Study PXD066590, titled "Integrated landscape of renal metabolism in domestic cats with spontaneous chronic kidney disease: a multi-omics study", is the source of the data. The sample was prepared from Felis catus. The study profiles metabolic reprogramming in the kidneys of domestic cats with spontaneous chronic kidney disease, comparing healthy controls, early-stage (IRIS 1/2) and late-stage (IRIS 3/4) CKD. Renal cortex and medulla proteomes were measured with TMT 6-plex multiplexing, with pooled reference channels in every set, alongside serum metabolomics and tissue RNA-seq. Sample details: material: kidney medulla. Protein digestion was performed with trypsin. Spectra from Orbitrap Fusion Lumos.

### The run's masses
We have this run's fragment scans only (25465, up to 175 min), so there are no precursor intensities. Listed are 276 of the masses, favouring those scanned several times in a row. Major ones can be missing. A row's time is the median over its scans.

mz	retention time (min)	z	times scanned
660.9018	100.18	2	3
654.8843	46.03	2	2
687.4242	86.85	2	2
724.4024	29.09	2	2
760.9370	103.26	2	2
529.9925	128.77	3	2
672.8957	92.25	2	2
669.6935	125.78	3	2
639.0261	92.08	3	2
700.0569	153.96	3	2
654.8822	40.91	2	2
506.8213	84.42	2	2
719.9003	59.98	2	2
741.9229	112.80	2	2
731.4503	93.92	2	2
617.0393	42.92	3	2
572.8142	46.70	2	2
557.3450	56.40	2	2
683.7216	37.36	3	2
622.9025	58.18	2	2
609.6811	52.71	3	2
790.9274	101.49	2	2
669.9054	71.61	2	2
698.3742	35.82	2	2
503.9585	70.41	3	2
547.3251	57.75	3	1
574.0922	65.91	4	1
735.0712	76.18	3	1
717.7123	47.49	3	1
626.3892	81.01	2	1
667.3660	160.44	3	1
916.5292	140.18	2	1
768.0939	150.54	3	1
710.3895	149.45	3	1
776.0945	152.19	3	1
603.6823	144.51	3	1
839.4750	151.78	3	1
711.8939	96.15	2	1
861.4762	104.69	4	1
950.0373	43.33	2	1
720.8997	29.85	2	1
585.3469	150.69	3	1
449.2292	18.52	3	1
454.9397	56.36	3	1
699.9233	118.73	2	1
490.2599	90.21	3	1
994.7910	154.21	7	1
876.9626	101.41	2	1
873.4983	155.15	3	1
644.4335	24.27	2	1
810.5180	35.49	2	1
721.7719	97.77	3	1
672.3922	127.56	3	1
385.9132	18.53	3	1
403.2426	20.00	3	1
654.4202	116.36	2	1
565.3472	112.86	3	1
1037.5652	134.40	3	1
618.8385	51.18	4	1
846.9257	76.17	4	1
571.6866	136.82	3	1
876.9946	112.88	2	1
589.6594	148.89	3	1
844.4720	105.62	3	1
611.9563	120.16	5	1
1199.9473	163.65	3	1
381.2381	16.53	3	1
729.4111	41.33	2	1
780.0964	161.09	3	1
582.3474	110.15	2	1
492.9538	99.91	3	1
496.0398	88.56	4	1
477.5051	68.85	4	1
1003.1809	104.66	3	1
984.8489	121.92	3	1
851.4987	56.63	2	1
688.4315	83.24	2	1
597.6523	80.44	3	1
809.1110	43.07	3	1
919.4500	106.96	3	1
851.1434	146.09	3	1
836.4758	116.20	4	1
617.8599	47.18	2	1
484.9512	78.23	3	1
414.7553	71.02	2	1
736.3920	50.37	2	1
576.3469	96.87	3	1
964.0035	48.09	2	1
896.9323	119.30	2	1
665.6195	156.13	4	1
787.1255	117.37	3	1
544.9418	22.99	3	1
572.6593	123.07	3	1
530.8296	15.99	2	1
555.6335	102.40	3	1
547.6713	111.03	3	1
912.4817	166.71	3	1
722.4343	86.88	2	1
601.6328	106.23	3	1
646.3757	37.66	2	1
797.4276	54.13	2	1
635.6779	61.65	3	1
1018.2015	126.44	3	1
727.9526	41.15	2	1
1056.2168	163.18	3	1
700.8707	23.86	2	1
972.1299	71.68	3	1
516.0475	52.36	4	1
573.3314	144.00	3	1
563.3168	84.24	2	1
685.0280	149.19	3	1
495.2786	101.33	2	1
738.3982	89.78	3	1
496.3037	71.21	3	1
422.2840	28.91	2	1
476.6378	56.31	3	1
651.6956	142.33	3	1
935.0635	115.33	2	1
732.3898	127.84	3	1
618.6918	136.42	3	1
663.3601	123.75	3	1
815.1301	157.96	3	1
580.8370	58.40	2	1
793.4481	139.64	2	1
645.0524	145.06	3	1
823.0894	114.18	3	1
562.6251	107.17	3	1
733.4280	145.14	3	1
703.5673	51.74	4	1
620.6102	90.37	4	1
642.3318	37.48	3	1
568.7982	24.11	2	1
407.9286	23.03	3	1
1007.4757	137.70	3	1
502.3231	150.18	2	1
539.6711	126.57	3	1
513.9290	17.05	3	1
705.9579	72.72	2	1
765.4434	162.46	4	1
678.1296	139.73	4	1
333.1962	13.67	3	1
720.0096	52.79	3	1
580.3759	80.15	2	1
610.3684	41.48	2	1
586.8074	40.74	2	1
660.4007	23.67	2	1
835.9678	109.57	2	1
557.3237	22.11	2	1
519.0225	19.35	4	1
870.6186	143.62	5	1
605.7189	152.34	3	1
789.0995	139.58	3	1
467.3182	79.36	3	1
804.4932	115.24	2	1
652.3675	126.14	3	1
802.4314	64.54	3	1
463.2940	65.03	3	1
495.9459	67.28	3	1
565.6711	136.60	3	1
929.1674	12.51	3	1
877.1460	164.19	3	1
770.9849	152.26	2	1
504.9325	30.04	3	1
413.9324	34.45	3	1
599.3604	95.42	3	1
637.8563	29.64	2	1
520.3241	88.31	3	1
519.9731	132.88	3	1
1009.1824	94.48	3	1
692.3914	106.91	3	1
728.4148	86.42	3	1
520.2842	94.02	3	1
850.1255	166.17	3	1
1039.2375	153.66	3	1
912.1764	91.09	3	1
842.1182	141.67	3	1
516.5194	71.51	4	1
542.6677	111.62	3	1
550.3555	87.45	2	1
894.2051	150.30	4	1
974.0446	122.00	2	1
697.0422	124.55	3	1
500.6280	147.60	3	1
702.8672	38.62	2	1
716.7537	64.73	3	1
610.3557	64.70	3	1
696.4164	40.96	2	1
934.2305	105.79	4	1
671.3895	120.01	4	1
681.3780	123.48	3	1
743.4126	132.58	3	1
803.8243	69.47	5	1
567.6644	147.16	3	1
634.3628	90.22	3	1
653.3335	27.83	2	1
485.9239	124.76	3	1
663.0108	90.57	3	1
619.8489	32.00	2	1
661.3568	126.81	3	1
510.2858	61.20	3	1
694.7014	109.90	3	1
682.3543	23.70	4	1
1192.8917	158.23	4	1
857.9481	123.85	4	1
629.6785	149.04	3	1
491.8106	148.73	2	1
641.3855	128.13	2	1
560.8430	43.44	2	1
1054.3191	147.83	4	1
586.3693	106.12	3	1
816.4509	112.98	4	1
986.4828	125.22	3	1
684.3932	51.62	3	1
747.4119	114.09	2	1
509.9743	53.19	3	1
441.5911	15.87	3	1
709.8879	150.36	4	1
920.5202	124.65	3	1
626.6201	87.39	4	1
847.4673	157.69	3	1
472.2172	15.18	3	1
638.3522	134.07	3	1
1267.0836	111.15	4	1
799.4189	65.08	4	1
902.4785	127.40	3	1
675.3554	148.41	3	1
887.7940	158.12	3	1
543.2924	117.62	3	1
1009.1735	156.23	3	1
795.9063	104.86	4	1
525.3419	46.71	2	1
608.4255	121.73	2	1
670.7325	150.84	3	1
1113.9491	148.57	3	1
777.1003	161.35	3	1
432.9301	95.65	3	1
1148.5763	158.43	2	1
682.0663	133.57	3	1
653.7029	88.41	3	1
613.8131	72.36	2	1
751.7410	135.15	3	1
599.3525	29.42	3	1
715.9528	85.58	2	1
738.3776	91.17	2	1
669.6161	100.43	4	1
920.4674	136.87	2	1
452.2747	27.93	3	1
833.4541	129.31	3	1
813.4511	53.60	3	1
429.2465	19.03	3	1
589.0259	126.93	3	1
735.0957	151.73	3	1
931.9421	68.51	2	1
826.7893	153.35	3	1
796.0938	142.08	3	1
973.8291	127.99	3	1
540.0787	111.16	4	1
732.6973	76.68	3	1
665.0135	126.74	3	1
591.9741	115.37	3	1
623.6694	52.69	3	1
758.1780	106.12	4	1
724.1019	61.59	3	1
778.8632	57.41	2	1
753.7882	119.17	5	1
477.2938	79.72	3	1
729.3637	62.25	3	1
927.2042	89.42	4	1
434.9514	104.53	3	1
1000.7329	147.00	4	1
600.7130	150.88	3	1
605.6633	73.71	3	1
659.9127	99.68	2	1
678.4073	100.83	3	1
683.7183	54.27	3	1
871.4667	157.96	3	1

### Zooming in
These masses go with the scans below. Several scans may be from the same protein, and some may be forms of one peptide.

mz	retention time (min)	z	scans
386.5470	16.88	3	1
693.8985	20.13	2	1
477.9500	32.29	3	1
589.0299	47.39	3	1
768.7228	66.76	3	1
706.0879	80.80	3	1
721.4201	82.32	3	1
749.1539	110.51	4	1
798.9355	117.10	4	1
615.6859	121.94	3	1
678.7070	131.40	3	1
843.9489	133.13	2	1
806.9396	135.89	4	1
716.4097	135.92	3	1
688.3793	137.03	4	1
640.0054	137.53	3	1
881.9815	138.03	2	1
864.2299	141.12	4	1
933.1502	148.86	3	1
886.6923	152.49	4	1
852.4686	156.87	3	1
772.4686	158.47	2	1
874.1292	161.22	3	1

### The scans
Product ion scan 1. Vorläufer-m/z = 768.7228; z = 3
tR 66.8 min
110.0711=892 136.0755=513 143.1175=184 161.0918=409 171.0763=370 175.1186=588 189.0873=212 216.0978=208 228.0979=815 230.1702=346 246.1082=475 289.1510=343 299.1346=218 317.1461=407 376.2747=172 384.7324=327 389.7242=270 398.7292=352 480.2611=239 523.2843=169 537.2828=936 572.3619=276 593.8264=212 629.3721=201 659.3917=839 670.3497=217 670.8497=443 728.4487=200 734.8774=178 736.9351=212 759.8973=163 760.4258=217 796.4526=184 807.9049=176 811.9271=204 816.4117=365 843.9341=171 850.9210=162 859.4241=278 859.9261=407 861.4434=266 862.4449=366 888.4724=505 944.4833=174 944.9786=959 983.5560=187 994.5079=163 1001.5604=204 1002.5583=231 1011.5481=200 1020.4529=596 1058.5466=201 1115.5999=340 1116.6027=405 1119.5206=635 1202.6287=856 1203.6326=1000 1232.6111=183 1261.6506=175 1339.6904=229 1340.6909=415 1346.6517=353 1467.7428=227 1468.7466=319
Ranked matches: unidentified
Seems to contain ions of: (tmt)-GATLSHYNIVNNSNMIGDR/3 at m/z 769.06, with y1+ (175.1186), b4+ (572.3619), b5+ (659.3917), b6+ (796.4526), y9+ (1020.4529), y10+ (1119.5206), y11+ (1232.6111), y12+ (1346.6517)

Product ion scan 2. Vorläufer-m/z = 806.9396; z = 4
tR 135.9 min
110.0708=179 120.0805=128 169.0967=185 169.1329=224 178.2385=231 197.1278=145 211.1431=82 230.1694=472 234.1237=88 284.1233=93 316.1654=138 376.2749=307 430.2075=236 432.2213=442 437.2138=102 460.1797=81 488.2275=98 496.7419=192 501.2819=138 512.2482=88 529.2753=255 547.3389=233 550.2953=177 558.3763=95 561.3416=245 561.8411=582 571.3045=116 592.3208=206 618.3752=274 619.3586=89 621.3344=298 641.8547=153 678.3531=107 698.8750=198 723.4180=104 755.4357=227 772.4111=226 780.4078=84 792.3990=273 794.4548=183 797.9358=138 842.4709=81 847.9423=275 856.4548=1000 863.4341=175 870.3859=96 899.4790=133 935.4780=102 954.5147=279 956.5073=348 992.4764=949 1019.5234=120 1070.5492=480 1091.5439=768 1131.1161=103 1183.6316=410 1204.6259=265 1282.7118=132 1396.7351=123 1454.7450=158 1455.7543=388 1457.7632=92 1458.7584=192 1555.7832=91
Ranked matches:
- HIADLAGNAEVILPVPAFNVINGGSHAGNK(tmt) (almost certain)
Protein: phosphopyruvate hydratase (ENO1, A0ABI8AHC4)
What each peak is: y1+ (376.2749), y3+ (547.3389), y4+ (618.3752), y5+ (755.4357), y6+ (842.4709), y7+ (899.4790), y8+ (956.5073), y9+ (1070.5492), y10+ (1183.6316), y10++ (592.3208), y11+ (1282.7118), y11++ (641.8547), y12+ (1396.7351), y12++ (698.8750), y13++ (772.4111), y15++ (856.4548), y15+++ (571.3045), y17++ (954.5147), b4+ (437.2138), b5+ (550.2953), b6+ (621.3344), b7+ (678.3531), b8+ (792.3990), b9+ (863.4341), b9++ (432.2213), b10+ (992.4764), b10++ (496.7419), b11+ (1091.5439), b12+ (1204.6259), y15-NH3++ (847.9423), b10-NH3++ (488.2275), PA internal (169.0967), PV-CO internal (169.1329), PV internal (197.1278), LP internal (211.1431), PAF internal (316.1654), PAFN internal (430.2075), PAFNV internal (529.2753), immonium H (110.0708), immonium F (120.0805), cleaved tag (230.1694)

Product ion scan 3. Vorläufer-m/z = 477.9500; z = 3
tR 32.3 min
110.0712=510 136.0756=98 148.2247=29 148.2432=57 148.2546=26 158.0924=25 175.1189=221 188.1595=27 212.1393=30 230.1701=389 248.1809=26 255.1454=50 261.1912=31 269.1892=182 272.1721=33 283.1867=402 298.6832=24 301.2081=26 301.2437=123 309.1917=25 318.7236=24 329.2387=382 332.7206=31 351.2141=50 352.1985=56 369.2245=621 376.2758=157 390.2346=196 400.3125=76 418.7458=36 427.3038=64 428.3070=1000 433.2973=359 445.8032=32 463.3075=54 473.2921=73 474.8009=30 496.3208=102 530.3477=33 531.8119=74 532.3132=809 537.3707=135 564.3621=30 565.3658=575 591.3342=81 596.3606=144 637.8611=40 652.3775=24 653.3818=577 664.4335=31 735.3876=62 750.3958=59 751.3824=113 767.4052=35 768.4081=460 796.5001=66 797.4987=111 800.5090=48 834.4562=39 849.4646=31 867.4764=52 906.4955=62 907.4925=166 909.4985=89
Ranked matches:
- (tmt)-VFDK(tmt)DPPR (almost certain)
Protein: CN hydrolase domain-containing protein (VNN1, A0ABI7XBF9)
What each peak is: y1+ (175.1189), y2+ (272.1721), y3+ (369.2245), b1+ (329.2387), b3+ (591.3342), b4++ (474.8009), b5++ (532.3132), y1-NH3+ (158.0924), y2-NH3+ (255.1454), y3-H2O+ (351.2141), y3-NH3+ (352.1985), a1+ (301.2437), FDK(tmt)D internal (735.3876), cleaved tag (230.1701)

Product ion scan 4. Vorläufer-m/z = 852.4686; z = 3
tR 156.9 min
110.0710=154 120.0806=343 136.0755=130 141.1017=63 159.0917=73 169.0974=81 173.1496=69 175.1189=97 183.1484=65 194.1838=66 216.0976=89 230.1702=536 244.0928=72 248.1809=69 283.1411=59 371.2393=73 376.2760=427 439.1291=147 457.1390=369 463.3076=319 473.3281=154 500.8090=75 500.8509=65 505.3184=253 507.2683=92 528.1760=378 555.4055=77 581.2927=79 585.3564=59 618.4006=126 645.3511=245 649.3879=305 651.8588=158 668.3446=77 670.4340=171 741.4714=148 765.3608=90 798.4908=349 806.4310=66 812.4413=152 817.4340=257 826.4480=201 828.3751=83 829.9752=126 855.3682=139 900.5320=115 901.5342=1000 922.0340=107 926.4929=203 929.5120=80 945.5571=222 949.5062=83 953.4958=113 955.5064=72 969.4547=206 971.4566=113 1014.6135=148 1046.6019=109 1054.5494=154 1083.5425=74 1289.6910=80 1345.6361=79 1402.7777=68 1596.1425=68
Ranked matches:
- (tmt)-VLLDAGFTNELVQNYWSK(tmt) (almost certain)
Protein: VWFA domain-containing protein (CACNA2D1, A0ABI7YA92)
What each peak is: y1+ (376.2760), y2+ (463.3076), y3+ (649.3879), y4+ (812.4413), y5+ (926.4929), y6+ (1054.5494), b3+ (555.4055), b4+ (670.4340), b5+ (741.4714), b6+ (798.4908), b7+ (945.5571), b8+ (1046.6019), b10+ (1289.6910), b11+ (1402.7777), DAG internal (244.0928), immonium F (120.0806), immonium Y (136.0755), immonium W (159.0917), cleaved tag (230.1702)

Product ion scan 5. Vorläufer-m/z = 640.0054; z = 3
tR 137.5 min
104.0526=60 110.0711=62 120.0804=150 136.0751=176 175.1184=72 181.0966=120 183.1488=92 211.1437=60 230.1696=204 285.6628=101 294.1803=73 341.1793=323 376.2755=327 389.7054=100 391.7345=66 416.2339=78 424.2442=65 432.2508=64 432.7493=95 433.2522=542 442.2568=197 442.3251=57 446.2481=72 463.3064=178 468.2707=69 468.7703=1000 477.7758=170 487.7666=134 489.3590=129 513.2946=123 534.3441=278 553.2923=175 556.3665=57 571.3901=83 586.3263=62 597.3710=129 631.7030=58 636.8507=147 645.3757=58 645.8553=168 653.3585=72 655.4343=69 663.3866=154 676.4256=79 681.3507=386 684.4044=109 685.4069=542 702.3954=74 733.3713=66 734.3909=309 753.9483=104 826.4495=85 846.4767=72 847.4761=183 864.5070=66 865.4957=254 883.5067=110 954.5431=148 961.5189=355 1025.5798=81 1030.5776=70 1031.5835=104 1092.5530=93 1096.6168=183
Ranked matches:
- (tmt)-FIEDLNMYEASK(tmt) (almost certain)
Protein: LIM domain-containing protein 1 (LIMD1, A0ABI8ALB1)
What each peak is: y1+ (376.2755), y2+ (463.3064), y3+ (534.3441), y4+ (663.3866), y5+ (826.4495), b4+ (734.3909), b5+ (847.4761), b6+ (961.5189), b7+ (1092.5530), y4-H2O+ (645.3757), immonium M (104.0526), immonium F (120.0804), immonium Y (136.0751), cleaved tag (230.1696)

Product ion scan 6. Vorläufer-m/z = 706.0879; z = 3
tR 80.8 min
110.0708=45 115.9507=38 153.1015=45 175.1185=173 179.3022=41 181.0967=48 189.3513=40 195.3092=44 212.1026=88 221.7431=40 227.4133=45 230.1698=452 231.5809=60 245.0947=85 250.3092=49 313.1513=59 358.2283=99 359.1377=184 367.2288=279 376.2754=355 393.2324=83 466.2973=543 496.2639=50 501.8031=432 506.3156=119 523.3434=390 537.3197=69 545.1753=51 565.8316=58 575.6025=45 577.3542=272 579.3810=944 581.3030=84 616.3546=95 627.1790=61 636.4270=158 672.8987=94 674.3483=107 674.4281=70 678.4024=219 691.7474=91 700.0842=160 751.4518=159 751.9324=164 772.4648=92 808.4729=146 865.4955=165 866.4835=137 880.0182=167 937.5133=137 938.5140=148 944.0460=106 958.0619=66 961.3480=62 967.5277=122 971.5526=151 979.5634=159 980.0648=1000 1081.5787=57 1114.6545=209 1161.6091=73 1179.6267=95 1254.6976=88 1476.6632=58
Ranked matches:
- (tmt)-QATK(tmt)DAGTITGLNVLR (almost certain)
Protein: a variant or close relative of Heat shock protein family A (Hsp70) member 8 (HSPA8, A0ABI7YYV4)
What each peak is: y1+ (175.1185), y7+ (772.4648), y11+ (1114.6545), y15++ (880.0182), b1+ (358.2283), b5++ (501.8031), b6++ (537.3197), b7++ (565.8316), b8++ (616.3546), b9++ (672.8987), b11++ (751.9324), b12++ (808.4729), b13++ (865.4955), p-H2O+++ (700.0842), cleaved tag (230.1698)
Apparently also in the isolation window: (tmt)-HVIPM(ox)NPNTDDLFK(tmt)/3 at m/z 705.71, with y1+ (376.2754), b2+ (466.2973), y2+ (523.3434), b3+ (579.3810), y3+ (636.4270), y4+ (751.4518), y5+ (866.4835), b6+ (937.5133), y6+ (967.5277), y7+ (1081.5787)

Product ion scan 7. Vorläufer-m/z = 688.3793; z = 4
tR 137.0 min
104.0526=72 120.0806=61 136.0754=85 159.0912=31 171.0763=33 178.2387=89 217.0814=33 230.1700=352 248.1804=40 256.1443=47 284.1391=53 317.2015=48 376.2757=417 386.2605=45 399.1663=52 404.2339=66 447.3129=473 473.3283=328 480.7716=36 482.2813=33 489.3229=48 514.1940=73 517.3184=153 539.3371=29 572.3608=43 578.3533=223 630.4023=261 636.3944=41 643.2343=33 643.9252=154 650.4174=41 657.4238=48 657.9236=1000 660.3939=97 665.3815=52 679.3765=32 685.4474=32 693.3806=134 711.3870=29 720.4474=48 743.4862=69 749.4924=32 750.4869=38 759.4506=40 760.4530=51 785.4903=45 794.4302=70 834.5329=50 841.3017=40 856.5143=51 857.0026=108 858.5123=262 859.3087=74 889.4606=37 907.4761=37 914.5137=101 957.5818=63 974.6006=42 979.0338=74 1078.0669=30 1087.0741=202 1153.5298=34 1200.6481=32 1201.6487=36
Ranked matches:
- (tmt)-SSILLDVK(tmt)PWDDETDMAK(tmt) (almost certain)
Protein: Elongation factor 1-beta (EEF1B2, A0ABI7ZC41)
What each peak is: y1+ (376.2757), y2+ (447.3129), y3+ (578.3533), y4+ (693.3806), y5+ (794.4302), y8+ (1153.5298), b1+ (317.2015), b2+ (404.2339), b3+ (517.3184), b4+ (630.4023), b5+ (743.4862), b6+ (858.5123), b7+ (957.5818), b8++ (657.9236), b11++ (857.0026), b12++ (914.5137), b13++ (979.0338), b15++ (1087.0741), b15-H2O++ (1078.0669), a3+ (489.3229), TD internal (217.0814), PW-CO internal (256.1443), PW internal (284.1391), PWD internal (399.1663), PWDD internal (514.1940), DVK(tmt) internal (572.3608), PWDDE internal (643.2343), LDVK(tmt) internal (685.4474), immonium M (104.0526), immonium W (159.0912), cleaved tag (230.1700)

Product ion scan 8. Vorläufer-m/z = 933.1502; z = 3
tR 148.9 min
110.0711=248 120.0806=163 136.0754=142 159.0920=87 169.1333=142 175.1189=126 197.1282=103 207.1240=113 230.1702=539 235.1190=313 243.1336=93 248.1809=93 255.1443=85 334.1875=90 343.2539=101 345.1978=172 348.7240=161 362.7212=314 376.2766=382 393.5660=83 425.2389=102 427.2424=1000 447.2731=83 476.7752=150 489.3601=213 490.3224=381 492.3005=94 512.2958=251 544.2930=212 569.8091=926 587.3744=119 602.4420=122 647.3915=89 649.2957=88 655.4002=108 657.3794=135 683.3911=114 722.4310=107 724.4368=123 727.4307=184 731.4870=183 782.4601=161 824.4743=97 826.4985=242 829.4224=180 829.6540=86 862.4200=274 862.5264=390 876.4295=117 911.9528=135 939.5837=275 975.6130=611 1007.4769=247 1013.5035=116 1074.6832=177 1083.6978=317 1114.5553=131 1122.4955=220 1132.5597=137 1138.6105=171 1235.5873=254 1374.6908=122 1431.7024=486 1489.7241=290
Ranked matches:
- (tmt)-LFPHEVADVQPVLDMFTNQNPR with an M+1 precursor (almost certain)
Protein: Tubulin-specific chaperone D (TBCD, A0ABI7WK70)
What each peak is: y1+ (175.1189), y7+ (876.4295), y8+ (1007.4769), y9+ (1122.4955), y10+ (1235.5873), y12+ (1431.7024), b1+ (343.2539), b2+ (490.3224), b3+ (587.3744), b4+ (724.4368), b4++ (362.7212), b5++ (427.2424), b6++ (476.7752), b7++ (512.2958), b8+ (1138.6105), b8++ (569.8091), y2-NH3+ (255.1443), PV-CO internal (169.1333), PV internal (197.1282), PH-CO internal (207.1240), PH internal (235.1190), PVLD internal (425.2389), PHEVAD internal (649.2957), immonium H (110.0711), immonium F (120.0806), cleaved tag (230.1702)

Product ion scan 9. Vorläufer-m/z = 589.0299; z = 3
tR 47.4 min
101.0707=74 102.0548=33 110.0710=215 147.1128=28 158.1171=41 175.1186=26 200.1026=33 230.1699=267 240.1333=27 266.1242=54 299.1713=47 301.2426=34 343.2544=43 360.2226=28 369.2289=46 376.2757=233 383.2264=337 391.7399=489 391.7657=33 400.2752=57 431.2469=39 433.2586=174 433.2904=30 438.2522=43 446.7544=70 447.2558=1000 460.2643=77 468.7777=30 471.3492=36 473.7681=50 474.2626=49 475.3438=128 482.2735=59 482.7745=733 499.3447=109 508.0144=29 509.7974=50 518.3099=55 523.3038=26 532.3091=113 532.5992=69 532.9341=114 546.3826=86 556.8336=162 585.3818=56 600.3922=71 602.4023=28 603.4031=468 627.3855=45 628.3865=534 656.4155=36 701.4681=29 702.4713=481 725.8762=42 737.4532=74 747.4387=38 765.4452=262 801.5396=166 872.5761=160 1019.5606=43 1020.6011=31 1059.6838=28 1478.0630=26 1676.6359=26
Ranked matches:
- (tmt)-LGVEHQAVVGAVK(tmt) (almost certain)
Protein: Phenylalanine--tRNA ligase alpha subunit (FARSA, A0ABI8ARW3)
What each peak is: y1+ (376.2757), y2+ (475.3438), y3+ (546.3826), y4+ (603.4031), y5+ (702.4713), y6+ (801.5396), y7+ (872.5761), b1+ (343.2544), b2+ (400.2752), b3+ (499.3447), b4+ (628.3865), b5+ (765.4452), b5++ (383.2264), b6++ (447.2558), b7++ (482.7745), b8++ (532.3091), b5-H2O+ (747.4387), b6-H2O++ (438.2522), b7-H2O++ (473.7681), b7-NH3++ (474.2626), b8-H2O++ (523.3038), a3+ (471.3492), a4+ (600.3922), a5+ (737.4532), QA internal (200.1026), HQ internal (266.1242), QAV internal (299.1713), immonium Q (101.0707), immonium E (102.0548), immonium H (110.0710), cleaved tag (230.1699)

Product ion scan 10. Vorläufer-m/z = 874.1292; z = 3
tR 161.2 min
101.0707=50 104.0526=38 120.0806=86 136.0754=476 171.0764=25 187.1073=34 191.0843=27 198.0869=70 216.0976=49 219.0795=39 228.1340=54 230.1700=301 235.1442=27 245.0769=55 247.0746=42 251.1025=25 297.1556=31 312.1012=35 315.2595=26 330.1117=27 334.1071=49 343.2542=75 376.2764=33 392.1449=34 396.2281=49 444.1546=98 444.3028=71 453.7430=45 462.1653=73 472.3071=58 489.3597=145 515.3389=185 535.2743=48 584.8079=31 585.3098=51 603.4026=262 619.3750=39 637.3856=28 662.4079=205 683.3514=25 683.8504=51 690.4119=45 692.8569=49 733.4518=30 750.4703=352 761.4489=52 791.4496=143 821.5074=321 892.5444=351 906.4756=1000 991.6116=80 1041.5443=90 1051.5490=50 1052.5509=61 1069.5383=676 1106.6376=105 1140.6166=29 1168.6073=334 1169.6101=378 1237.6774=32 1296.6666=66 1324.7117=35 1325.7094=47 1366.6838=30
Ranked matches:
- (tmt)-ITAFEDYVQSMDVAAFNK(tmt)I (almost certain)
Protein: Elongation factor 1-beta (EEF1B2, A0ABI7ZC41)
What each peak is: y2+ (489.3597), y3+ (603.4026), y4+ (750.4703), y5+ (821.5074), y6+ (892.5444), y7+ (991.6116), y8+ (1106.6376), y9+ (1237.6774), y10+ (1324.7117), b1+ (343.2542), b2+ (444.3028), b3+ (515.3389), b4+ (662.4079), b5+ (791.4496), b6+ (906.4756), b7+ (1069.5383), b8+ (1168.6073), b9+ (1296.6666), a1+ (315.2595), a7+ (1041.5443), a8+ (1140.6166), SM-CO internal (191.0843), QS-H2O internal (198.0869), QS internal (216.0976), SM internal (219.0795), VQ internal (228.1340), ED internal (245.0769), MD internal (247.0746), SMD internal (334.1071), FED internal (392.1449), QSMD internal (462.1653), NK(tmt) internal (472.3071), FNK(tmt) internal (619.3750), AFNK(tmt) internal (690.4119), immonium Q (101.0707), immonium M (104.0526), immonium F (120.0806), immonium Y (136.0754), cleaved tag (230.1700), b8+ iso1 (1169.6101), y10+ iso1 (1325.7094)

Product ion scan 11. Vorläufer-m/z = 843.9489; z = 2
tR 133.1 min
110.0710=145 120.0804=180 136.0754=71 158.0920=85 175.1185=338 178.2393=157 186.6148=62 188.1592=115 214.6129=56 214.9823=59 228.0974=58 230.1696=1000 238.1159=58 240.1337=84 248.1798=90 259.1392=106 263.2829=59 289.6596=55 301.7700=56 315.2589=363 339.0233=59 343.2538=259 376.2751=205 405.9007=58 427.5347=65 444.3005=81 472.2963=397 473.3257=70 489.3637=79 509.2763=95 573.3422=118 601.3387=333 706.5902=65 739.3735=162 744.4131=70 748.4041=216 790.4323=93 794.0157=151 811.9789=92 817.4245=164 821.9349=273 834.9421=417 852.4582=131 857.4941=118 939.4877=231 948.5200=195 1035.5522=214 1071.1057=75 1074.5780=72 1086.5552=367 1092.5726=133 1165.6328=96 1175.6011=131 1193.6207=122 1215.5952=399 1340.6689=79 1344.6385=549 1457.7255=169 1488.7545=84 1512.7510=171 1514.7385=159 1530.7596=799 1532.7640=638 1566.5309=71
Ranked matches:
- (tmt)-LEEFSLSGTFATR (almost certain)
Protein: CN hydrolase domain-containing protein (VNN1, A0ABI7XBF9)
What each peak is: y1+ (175.1185), y7+ (739.3735), y8+ (852.4582), y9+ (939.4877), y10+ (1086.5552), y11+ (1215.5952), y12+ (1344.6385), b1+ (343.2538), b2+ (472.2963), b3+ (601.3387), b4+ (748.4041), b6+ (948.5200), b7+ (1035.5522), b8+ (1092.5726), b9+ (1193.6207), y1-NH3+ (158.0920), y2-NH3+ (259.1392), b5-H2O+ (817.4245), b9-H2O+ (1175.6011), a1+ (315.2589), a2+ (444.3005), a3+ (573.3422), a9+ (1165.6328), p-H2O++ (834.9421), immonium F (120.0804), cleaved tag (230.1696)

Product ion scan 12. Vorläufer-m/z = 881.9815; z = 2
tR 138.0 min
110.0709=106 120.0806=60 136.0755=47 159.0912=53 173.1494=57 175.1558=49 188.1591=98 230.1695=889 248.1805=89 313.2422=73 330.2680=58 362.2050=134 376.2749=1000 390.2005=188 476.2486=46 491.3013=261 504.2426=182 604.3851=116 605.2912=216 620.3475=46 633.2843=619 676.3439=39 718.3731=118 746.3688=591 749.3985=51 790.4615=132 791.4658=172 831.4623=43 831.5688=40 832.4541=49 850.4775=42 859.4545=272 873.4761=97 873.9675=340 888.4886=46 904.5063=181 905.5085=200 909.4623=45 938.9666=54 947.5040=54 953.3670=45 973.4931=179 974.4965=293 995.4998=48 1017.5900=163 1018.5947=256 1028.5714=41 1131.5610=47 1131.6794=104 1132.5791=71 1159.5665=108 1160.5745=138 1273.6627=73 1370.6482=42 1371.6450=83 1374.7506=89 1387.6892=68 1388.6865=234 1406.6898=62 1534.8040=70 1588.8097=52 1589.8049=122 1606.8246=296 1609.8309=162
Ranked matches:
- (tmt)-C(cam)NEIINWLDK(tmt) (almost certain)
Protein: Heat shock protein family A (Hsp70) member 8 (HSPA8, A0ABI7YYV4)
What each peak is: y1+ (376.2749), y2+ (491.3013), y3+ (604.3851), y4+ (790.4615), y5+ (904.5063), y6+ (1017.5900), b1+ (390.2005), b2+ (504.2426), b3+ (633.2843), b4+ (746.3688), b5+ (859.4545), b6+ (973.4931), b7+ (1159.5665), b9+ (1387.6892), b9-NH3+ (1370.6482), a1+ (362.2050), a2+ (476.2486), a3+ (605.2912), a4+ (718.3731), a5+ (831.4623), immonium W (159.0912), cleaved tag (230.1695), y5+ iso1 (905.5085), b7+ iso1 (1160.5745)

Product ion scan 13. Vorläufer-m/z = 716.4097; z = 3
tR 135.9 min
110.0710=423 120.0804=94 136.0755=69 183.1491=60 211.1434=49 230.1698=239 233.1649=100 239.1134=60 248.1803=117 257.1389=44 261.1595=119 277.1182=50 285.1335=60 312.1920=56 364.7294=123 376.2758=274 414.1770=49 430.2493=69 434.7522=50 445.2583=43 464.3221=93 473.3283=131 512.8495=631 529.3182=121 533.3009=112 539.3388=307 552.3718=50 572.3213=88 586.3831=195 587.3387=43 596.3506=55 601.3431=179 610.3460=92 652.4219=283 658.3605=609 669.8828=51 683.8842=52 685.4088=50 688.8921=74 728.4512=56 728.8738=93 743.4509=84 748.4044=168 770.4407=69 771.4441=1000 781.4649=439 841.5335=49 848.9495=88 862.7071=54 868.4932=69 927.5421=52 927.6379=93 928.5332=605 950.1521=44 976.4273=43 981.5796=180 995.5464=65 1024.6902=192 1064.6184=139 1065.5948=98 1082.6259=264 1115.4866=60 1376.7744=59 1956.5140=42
Ranked matches:
- (tmt)-EAVELPLTHFELYK(tmt) (almost certain)
Protein: AAA+ ATPase domain-containing protein (PSMC4, A0ABI8AID0)
What each peak is: y1+ (376.2758), y2+ (539.3388), y3+ (652.4219), y4+ (781.4649), y5+ (928.5332), y6+ (1065.5948), y6++ (533.3009), y9+ (1376.7744), y9++ (688.8921), b2+ (430.2493), b3+ (529.3182), b4+ (658.3605), b5+ (771.4441), b6+ (868.4932), b7+ (981.5796), b8+ (1082.6259), b9++ (610.3460), b10++ (683.8842), b11++ (748.4044), b8-H2O+ (1064.6184), b9-H2O++ (601.3431), a5+ (743.4509), LP-CO internal (183.1491), LP internal (211.1434), TH internal (239.1134), HF-CO internal (257.1389), FE internal (277.1182), HF internal (285.1335), PLT internal (312.1920), HFE internal (414.1770), immonium H (110.0710), immonium F (120.0804), immonium Y (136.0755), cleaved tag (230.1698)

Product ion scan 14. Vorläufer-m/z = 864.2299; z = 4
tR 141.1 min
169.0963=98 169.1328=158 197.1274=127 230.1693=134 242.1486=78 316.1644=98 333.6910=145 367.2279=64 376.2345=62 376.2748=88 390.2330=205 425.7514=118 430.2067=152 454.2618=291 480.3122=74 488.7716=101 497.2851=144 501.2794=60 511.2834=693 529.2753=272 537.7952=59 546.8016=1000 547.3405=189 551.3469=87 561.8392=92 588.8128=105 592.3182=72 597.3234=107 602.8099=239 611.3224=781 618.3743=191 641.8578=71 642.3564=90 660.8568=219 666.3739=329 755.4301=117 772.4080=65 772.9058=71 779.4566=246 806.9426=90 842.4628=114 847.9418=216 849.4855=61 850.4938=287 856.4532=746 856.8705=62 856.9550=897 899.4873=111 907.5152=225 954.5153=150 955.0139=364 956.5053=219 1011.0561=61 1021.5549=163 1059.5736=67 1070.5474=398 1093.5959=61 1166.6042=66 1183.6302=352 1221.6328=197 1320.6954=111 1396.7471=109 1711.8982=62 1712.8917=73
Against scan 2, the neutral mass is about 229.16 Da heavier. Shared peaks include scan 2's y9+, y10+, y10++, y11++, y12+, y13++, y15++ and y17++. Moved by the same mass: that scan's b4+ to 666.3739, b5+ to 779.4566, b6+ to 850.4938, b7+ to 907.5152, b8+ to 1021.5549.
Ranked matches:
- (tmt)-HIADLAGNAEVILPVPAFNVINGGSHAGNK(tmt) (almost certain)
Protein: phosphopyruvate hydratase (ENO1, A0ABI8AHC4)
What each peak is: y1+ (376.2748), y3+ (547.3405), y4+ (618.3743), y5+ (755.4301), y6+ (842.4628), y7+ (899.4873), y8+ (956.5053), y9+ (1070.5474), y10+ (1183.6302), y10++ (592.3182), y11++ (641.8578), y12+ (1396.7471), y13++ (772.4080), y15+ (1711.8982), y15++ (856.4532), y17++ (954.5153), y18++ (1011.0561), b1+ (367.2279), b2+ (480.3122), b3+ (551.3469), b4+ (666.3739), b4++ (333.6910), b5+ (779.4566), b5++ (390.2330), b6+ (850.4938), b6++ (425.7514), b7+ (907.5152), b7++ (454.2618), b8+ (1021.5549), b8++ (511.2834), b9++ (546.8016), b10+ (1221.6328), b10++ (611.3224), b11+ (1320.6954), b11++ (660.8568), y10-NH3+ (1166.6042), y15-NH3++ (847.9418), b9-H2O++ (537.7952), b10-NH3++ (602.8099), PA internal (169.0963), PV-CO internal (169.1328), PV internal (197.1274), LAG internal (242.1486), PAF internal (316.1644), PAFN internal (430.2067), PAFNV internal (529.2753), PAFNVI internal (642.3564), cleaved tag (230.1693), y13++ iso1 (772.9058), y15++ iso1 (856.9550), y15+ iso1 (1712.8917)

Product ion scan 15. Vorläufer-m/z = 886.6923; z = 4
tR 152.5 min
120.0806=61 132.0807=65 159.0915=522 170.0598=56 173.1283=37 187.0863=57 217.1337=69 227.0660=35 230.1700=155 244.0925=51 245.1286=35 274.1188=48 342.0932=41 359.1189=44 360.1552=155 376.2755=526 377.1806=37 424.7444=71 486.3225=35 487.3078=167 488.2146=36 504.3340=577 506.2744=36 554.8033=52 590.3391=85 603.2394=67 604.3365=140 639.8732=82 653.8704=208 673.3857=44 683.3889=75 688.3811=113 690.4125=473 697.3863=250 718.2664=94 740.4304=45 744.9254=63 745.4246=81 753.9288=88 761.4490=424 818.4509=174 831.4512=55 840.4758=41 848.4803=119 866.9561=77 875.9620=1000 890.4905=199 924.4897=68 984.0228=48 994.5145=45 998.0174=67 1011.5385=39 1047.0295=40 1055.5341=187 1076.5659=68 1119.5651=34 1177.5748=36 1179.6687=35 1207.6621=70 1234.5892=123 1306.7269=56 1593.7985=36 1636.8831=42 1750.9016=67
Ranked matches:
- (tmt)-SFIRDYPVVSIEDPFDQDDWEAWQK(tmt) (almost certain)
Protein: phosphopyruvate hydratase (ENO1, A0ABI8AHC4)
What each peak is: y1+ (376.2755), y2+ (504.3340), y3+ (690.4125), y4+ (761.4490), y5+ (890.4905), y6+ (1076.5659), b5+ (848.4803), b5++ (424.7444), b6+ (1011.5385), b6++ (506.2744), b7++ (554.8033), b8+ (1207.6621), b8++ (604.3365), b9+ (1306.7269), b9++ (653.8704), b10++ (697.3863), b11++ (753.9288), b12++ (818.4509), b13+ (1750.9016), b13++ (875.9620), b14++ (924.4897), b15++ (998.0174), b16++ (1055.5341), b17++ (1119.5651), b19++ (1234.5892), y2-H2O+ (486.3225), y2-NH3+ (487.3078), y3-NH3+ (673.3857), b5-NH3+ (831.4512), b6-NH3+ (994.5145), b10-H2O++ (688.3811), b11-H2O++ (744.9254), b13-H2O++ (866.9561), b16-NH3++ (1047.0295), a8+ (1179.6687), PF-CO internal (217.1337), DQ internal (244.0925), PF internal (245.1286), DQD internal (359.1189), DPF internal (360.1552), PFDQ internal (488.2146), PFDQD internal (603.2394), PFDQDD internal (718.2664), immonium F (120.0806), immonium W (159.0915), cleaved tag (230.1700), b11-H2O++ iso1 (745.4246)

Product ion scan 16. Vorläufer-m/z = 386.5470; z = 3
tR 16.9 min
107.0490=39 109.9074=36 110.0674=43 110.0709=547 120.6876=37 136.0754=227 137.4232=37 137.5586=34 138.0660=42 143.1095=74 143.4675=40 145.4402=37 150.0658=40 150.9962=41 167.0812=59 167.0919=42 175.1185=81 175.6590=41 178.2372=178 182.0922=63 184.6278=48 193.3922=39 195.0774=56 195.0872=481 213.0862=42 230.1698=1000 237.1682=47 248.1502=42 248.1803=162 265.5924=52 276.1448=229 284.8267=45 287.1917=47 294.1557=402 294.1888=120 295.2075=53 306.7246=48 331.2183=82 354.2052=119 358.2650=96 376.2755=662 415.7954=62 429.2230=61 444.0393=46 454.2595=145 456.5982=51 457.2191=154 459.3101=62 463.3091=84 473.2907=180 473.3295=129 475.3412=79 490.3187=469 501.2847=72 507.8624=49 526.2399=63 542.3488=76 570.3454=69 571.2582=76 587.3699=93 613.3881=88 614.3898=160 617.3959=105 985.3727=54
Ranked matches:
- HGVYNPNK(tmt) (almost certain)
Protein: Malate dehydrogenase, mitochondrial (MDH2, K0J107)
What each peak is: y1+ (376.2755), y2+ (490.3187), y3+ (587.3699), y3++ (294.1888), b2+ (195.0872), b3+ (294.1557), b4+ (457.2191), b5+ (571.2582), y1-H2O+ (358.2650), y2-NH3+ (473.2907), y3-NH3+ (570.3454), b3-H2O+ (276.1448), a2+ (167.0919), a4+ (429.2230), immonium H (110.0709), immonium Y (136.0754), cleaved tag (230.1698)

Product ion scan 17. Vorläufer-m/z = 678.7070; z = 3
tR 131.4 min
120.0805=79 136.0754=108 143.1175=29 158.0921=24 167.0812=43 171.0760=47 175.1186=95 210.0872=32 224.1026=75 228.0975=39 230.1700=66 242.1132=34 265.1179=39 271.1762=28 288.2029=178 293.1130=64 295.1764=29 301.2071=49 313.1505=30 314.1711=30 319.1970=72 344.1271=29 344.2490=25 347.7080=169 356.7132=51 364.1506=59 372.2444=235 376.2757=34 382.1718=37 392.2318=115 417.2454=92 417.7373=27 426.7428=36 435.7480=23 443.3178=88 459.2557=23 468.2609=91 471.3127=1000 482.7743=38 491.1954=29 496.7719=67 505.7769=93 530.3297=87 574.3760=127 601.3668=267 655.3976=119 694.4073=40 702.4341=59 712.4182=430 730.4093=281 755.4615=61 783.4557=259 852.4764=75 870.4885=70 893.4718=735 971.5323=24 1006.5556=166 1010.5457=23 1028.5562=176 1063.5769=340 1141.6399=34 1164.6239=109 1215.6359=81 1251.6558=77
Ranked matches:
- (tmt)-AAVPSGASTGIYEALELR (almost certain)
Protein: phosphopyruvate hydratase (ENO1, A0ABI8AHC4)
What each peak is: y1+ (175.1186), y2+ (288.2029), y3+ (417.2454), y4+ (530.3297), y5+ (601.3668), y6+ (730.4093), y7+ (893.4718), y8+ (1006.5556), y9+ (1063.5769), y10+ (1164.6239), y11+ (1251.6558), b1+ (301.2071), b2+ (372.2444), b3+ (471.3127), b5+ (655.3976), b6+ (712.4182), b7+ (783.4557), b8+ (870.4885), b9+ (971.5323), b10+ (1028.5562), b11+ (1141.6399), y1-NH3+ (158.0921), y2-NH3+ (271.1762), b6-H2O+ (694.4073), b8-H2O+ (852.4764), b10-H2O+ (1010.5457), a2+ (344.2490), a3+ (443.3178), a7+ (755.4615), PSG-H2O internal (224.1026), PSG internal (242.1132), YE-CO internal (265.1179), YE internal (293.1130), PSGA internal (313.1505), EAL internal (314.1711), YEA internal (364.1506), immonium Y (136.0754), cleaved tag (230.1700)

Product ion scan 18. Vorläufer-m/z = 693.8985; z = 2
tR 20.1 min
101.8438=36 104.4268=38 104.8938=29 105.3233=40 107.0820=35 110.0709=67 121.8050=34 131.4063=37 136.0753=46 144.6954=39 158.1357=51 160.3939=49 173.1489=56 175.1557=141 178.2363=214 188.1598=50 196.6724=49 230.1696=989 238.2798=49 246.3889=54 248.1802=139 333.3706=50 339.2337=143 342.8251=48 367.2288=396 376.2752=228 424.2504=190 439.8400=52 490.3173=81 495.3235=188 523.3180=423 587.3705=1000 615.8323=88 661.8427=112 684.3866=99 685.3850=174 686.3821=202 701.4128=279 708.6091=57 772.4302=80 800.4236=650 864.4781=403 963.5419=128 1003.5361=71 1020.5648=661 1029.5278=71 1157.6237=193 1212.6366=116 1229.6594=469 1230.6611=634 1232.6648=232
Against scan 16, this peptide measures about 229.16 Da heavier. Recurring here: scan 16's y1+, y2+ and y3+. Shifted by that mass: scan 16's b2+ to 424.2504, b3+ to 523.3180, b4+ to 686.3821, b5+ to 800.4236.
Ranked matches:
- (tmt)-HGVYNPNK(tmt) (almost certain)
Protein: Malate dehydrogenase, mitochondrial (MDH2, K0J107)
What each peak is: y1+ (376.2752), y2+ (490.3173), y3+ (587.3705), y4+ (701.4128), y5+ (864.4781), y6+ (963.5419), y7+ (1020.5648), b1+ (367.2288), b2+ (424.2504), b3+ (523.3180), b4+ (686.3821), b5+ (800.4236), y4-NH3+ (684.3866), y7-NH3+ (1003.5361), a1+ (339.2337), a3+ (495.3235), a5+ (772.4302), p-NH3++ (685.3850), immonium H (110.0709), immonium Y (136.0753), cleaved tag (230.1696)

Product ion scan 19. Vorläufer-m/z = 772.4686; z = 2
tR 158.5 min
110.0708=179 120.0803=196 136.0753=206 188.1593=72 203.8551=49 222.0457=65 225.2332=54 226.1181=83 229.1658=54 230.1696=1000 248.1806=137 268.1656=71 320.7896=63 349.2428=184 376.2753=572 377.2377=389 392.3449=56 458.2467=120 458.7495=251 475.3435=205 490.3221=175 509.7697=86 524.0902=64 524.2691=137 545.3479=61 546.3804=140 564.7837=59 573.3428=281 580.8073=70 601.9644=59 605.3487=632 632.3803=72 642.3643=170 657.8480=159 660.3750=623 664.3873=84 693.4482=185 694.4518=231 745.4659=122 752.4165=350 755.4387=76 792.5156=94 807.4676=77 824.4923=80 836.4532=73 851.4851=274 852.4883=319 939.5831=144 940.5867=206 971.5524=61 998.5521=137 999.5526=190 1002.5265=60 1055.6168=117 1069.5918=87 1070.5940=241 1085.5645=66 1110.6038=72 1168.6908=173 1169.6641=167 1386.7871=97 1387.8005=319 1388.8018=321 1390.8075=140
Ranked matches:
- (tmt)-FLDFVFAVK(tmt) (almost certain)
Protein: Lysosome-associated membrane glycoprotein 2 (LAMP2, A0ABI7VVB5)
What each peak is: y1+ (376.2753), y2+ (475.3435), y3+ (546.3804), y4+ (693.4482), y5+ (792.5156), y6+ (939.5831), b1+ (377.2377), b2+ (490.3221), b3+ (605.3487), b4+ (752.4165), b5+ (851.4851), b6+ (998.5521), b7+ (1069.5918), a1+ (349.2428), immonium F (120.0803), cleaved tag (230.1696)

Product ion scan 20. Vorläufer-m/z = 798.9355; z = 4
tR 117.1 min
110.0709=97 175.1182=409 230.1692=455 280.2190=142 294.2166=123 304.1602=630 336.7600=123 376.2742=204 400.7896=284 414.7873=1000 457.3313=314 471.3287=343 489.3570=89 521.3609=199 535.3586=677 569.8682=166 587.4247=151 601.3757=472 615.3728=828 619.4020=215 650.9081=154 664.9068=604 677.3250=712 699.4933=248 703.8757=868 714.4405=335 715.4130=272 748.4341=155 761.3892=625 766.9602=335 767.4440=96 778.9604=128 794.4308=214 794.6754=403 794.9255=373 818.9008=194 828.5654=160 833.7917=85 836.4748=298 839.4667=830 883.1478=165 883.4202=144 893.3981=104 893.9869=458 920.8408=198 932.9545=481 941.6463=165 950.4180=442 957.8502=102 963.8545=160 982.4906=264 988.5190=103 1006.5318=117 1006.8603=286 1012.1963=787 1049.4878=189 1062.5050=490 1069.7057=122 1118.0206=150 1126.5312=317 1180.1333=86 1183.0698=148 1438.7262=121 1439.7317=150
Ranked matches:
- (tmt)-K(tmt)LQIQC(cam)VVEDDK(tmt)VGTDMLEER (almost certain)
Protein: Elongation factor 1-beta (EEF1B2, A0ABI7ZC41)
What each peak is: y1+ (175.1182), y2+ (304.1602), y5+ (677.3250), y7+ (893.3981), y8+ (950.4180), y9+ (1049.4878), y10++ (703.8757), y11++ (761.3892), y12++ (818.9008), y13++ (883.4202), y14++ (932.9545), y15++ (982.4906), y16++ (1062.5050), y17++ (1126.5312), y18++ (1183.0698), b1+ (587.4247), b1++ (294.2166), b3+ (828.5654), b3++ (414.7873), b4+ (941.6463), b4++ (471.3287), b5+ (1069.7057), b5++ (535.3586), b6++ (615.3728), b7++ (664.9068), b8++ (714.4405), b9++ (778.9604), b10++ (836.4748), b11++ (893.9869), b12+++ (715.4130), b13+++ (748.4341), b14+++ (767.4440), b16+++ (839.4667), b17+++ (883.1478), b18+++ (920.8408), b19+++ (963.8545), b20+++ (1006.8603), y17-NH3++ (1118.0206), p-H2O++++ (794.4308), p-NH3++++ (794.6754), K(tmt)V internal (457.3313), cleaved tag (230.1692), p-NH3++++ iso1 (794.9255)

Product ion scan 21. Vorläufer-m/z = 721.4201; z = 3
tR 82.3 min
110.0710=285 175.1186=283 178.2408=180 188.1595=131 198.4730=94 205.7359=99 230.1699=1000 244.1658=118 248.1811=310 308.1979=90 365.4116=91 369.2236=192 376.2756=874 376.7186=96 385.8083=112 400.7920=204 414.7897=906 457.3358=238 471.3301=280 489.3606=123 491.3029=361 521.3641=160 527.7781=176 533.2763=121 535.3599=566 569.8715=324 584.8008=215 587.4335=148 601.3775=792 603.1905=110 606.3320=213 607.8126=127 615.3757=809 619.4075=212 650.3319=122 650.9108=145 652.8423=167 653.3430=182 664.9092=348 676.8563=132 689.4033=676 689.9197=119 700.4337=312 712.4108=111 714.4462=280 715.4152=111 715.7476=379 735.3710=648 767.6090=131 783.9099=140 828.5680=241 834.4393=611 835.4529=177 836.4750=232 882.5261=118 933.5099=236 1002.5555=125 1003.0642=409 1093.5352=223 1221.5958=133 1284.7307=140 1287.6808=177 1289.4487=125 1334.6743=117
Against scan 20, the neutral mass is about 1030.47 Da lighter. The peaks in common include that scan's b3+, b3++, b4++, b5++, b6++, b7++, b8++ and b10++.
Ranked matches:
- (tmt)-K(tmt)LQIQC(cam)VVEDDK(tmt) (almost certain)
Protein: Elongation factor 1-beta (EEF1B2, A0ABI7ZC41)
What each peak is: y1+ (376.2756), y2+ (491.3029), y3+ (606.3320), y4+ (735.3710), y5+ (834.4393), y6+ (933.5099), y7+ (1093.5352), y8+ (1221.5958), y9+ (1334.6743), b1+ (587.4335), b3+ (828.5680), b3++ (414.7897), b4++ (471.3301), b5++ (535.3599), b6++ (615.3757), b7++ (664.9092), b8++ (714.4462), b10++ (836.4750), p-H2O+++ (715.4152), p-NH3+++ (715.7476), cleaved tag (230.1699)

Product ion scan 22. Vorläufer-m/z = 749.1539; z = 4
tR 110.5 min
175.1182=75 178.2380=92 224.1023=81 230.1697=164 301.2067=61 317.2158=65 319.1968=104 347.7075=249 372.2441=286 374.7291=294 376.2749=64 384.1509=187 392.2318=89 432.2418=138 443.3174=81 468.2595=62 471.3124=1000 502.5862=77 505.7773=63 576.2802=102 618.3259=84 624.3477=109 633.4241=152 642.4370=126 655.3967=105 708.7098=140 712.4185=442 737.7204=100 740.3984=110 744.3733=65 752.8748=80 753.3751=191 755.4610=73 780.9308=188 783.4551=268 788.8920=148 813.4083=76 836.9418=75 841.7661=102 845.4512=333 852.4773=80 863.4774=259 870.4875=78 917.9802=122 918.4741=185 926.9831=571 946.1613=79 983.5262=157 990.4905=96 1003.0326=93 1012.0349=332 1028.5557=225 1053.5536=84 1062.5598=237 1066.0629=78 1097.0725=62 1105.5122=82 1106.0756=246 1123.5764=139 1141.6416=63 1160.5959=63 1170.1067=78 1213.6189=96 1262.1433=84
Compared with scan 17, the neutral mass is about 959.49 Da heavier. The peaks in common include scan 17's b3+, b5+, b6+, b7+, b8+, b10+, b11+ and y1+.
Ranked matches:
- (tmt)-AAVPSGASTGIYEALELRDN(deam)DK(tmt)TR (almost certain)
Protein: phosphopyruvate hydratase (ENO1, A0ABI8AHC4)
What each peak is: y1+ (175.1182), y3+ (633.4241), y3++ (317.2158), y4++ (374.7291), y5+ (863.4774), y5++ (432.2418), y8++ (624.3477), y11++ (780.9308), y12++ (845.4512), y13++ (926.9831), y13+++ (618.3259), y14++ (983.5262), y15++ (1012.0349), y16++ (1062.5598), y16+++ (708.7098), y17++ (1106.0756), y17+++ (737.7204), y19++ (1170.1067), y20++ (1213.6189), y21++ (1262.1433), y21+++ (841.7661), b1+ (301.2067), b2+ (372.2441), b3+ (471.3124), b5+ (655.3967), b6+ (712.4185), b7+ (783.4551), b8+ (870.4875), b10+ (1028.5557), b11+ (1141.6416), b19++ (1066.0629), b20++ (1123.5764), y12-NH3++ (836.9418), y13-H2O++ (917.9802), y13-NH3++ (918.4741), y15-H2O++ (1003.0326), y16-H2O++ (1053.5536), y17-H2O++ (1097.0725), b8-H2O+ (852.4773), a3+ (443.3174), a7+ (755.4610), cleaved tag (230.1697)

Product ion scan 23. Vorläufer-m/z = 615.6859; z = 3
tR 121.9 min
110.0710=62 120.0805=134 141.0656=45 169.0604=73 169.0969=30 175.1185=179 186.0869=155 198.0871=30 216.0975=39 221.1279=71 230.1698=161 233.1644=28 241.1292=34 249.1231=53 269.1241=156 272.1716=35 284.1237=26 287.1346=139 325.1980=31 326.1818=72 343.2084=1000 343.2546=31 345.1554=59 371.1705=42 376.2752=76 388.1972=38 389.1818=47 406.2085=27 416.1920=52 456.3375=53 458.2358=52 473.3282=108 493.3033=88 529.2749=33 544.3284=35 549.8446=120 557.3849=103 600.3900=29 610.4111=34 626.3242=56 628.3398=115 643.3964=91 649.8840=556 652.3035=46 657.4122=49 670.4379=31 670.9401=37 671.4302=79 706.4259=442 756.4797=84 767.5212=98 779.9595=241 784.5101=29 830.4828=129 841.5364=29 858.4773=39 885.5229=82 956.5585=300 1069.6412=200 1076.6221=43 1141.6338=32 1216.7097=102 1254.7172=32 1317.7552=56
Ranked matches:
- ANTFIAELK(tmt)GLDPAR (almost certain)
Protein: Malate dehydrogenase, mitochondrial (MDH2, K0J107)
What each peak is: y1+ (175.1185), y3+ (343.2084), y4+ (458.2358), y6+ (628.3398), y7++ (493.3033), y8++ (549.8446), y10++ (649.8840), y11++ (706.4259), y12++ (779.9595), y13++ (830.4828), b2+ (186.0869), b3+ (287.1346), y3-H2O+ (325.1980), y3-NH3+ (326.1818), b2-NH3+ (169.0604), b3-H2O+ (269.1241), b4-H2O+ (416.1920), b5-H2O+ (529.2749), PA internal (169.0969), NT-H2O internal (198.0871), NT internal (216.0975), TF-CO internal (221.1279), TF internal (249.1231), DPA internal (284.1237), ELK(tmt) internal (600.3900), K(tmt)GLD internal (643.3964), ELK(tmt)G internal (657.4122), AELK(tmt) internal (671.4302), immonium F (120.0805), cleaved tag (230.1698)

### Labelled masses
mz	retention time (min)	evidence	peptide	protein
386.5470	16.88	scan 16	HGVYNPNK(tmt)	MDH2
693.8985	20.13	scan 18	(tmt)-HGVYNPNK(tmt)	MDH2
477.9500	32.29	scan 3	(tmt)-VFDK(tmt)DPPR	VNN1
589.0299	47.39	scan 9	(tmt)-LGVEHQAVVGAVK(tmt)	FARSA
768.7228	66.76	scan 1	not assigned	-
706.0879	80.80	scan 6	(tmt)-QATK(tmt)DAGTITGLNVLR	a variant or close relative of HSPA8
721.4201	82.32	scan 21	(tmt)-K(tmt)LQIQC(cam)VVEDDK(tmt)	EEF1B2
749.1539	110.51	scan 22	(tmt)-AAVPSGASTGIYEALELRDN(deam)DK(tmt)TR	ENO1
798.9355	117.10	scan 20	(tmt)-K(tmt)LQIQC(cam)VVEDDK(tmt)VGTDMLEER	EEF1B2
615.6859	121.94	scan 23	ANTFIAELK(tmt)GLDPAR	MDH2
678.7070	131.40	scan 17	(tmt)-AAVPSGASTGIYEALELR	ENO1
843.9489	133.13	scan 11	(tmt)-LEEFSLSGTFATR	VNN1
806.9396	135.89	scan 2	HIADLAGNAEVILPVPAFNVINGGSHAGNK(tmt)	ENO1
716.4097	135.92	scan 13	(tmt)-EAVELPLTHFELYK(tmt)	PSMC4
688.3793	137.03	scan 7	(tmt)-SSILLDVK(tmt)PWDDETDMAK(tmt)	EEF1B2
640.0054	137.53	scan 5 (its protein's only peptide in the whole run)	(tmt)-FIEDLNMYEASK(tmt)	LIMD1 (rests on one peptide)
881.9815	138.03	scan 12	(tmt)-C(cam)NEIINWLDK(tmt)	HSPA8
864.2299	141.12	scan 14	(tmt)-HIADLAGNAEVILPVPAFNVINGGSHAGNK(tmt)	ENO1
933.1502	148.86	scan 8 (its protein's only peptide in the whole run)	(tmt)-LFPHEVADVQPVLDMFTNQNPR with an M+1 precursor	TBCD (rests on one peptide)
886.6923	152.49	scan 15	(tmt)-SFIRDYPVVSIEDPFDQDDWEAWQK(tmt)	ENO1
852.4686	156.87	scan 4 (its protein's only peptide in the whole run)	(tmt)-VLLDAGFTNELVQNYWSK(tmt)	CACNA2D1 (rests on one peptide)
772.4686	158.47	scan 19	(tmt)-FLDFVFAVK(tmt)	LAMP2
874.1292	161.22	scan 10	(tmt)-ITAFEDYVQSMDVAAFNK(tmt)I	EEF1B2

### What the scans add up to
- Scans 2, 14, 15, 17 and 22: 4 peptides of phosphopyruvate hydratase (ENO1, A0ABI8AHC4). These scans cover residues 33-56, 133-162 and 282-306 of its 438 residues.
- Scans 3 and 11: 2 peptides of CN hydrolase domain-containing protein (VNN1, A0ABI7XBF9). These scans cover residues 464-476 and 522-529 of its 538 residues.
- Scans 6 and 12: 2 peptides of Heat shock protein family A (Hsp70) member 8 (HSPA8, A0ABI7YYV4) or of its close relatives.
- Scans 7, 10, 20 and 21: 4 peptides of Elongation factor 1-beta (EEF1B2, A0ABI7ZC41). These scans cover residues 140-157 and 186-225 of its 225 residues.
- Scans 16, 18 and 23: 2 peptides of Malate dehydrogenase, mitochondrial (MDH2, K0J107). These scans cover residues 158-165 and 177-191 of its 338 residues.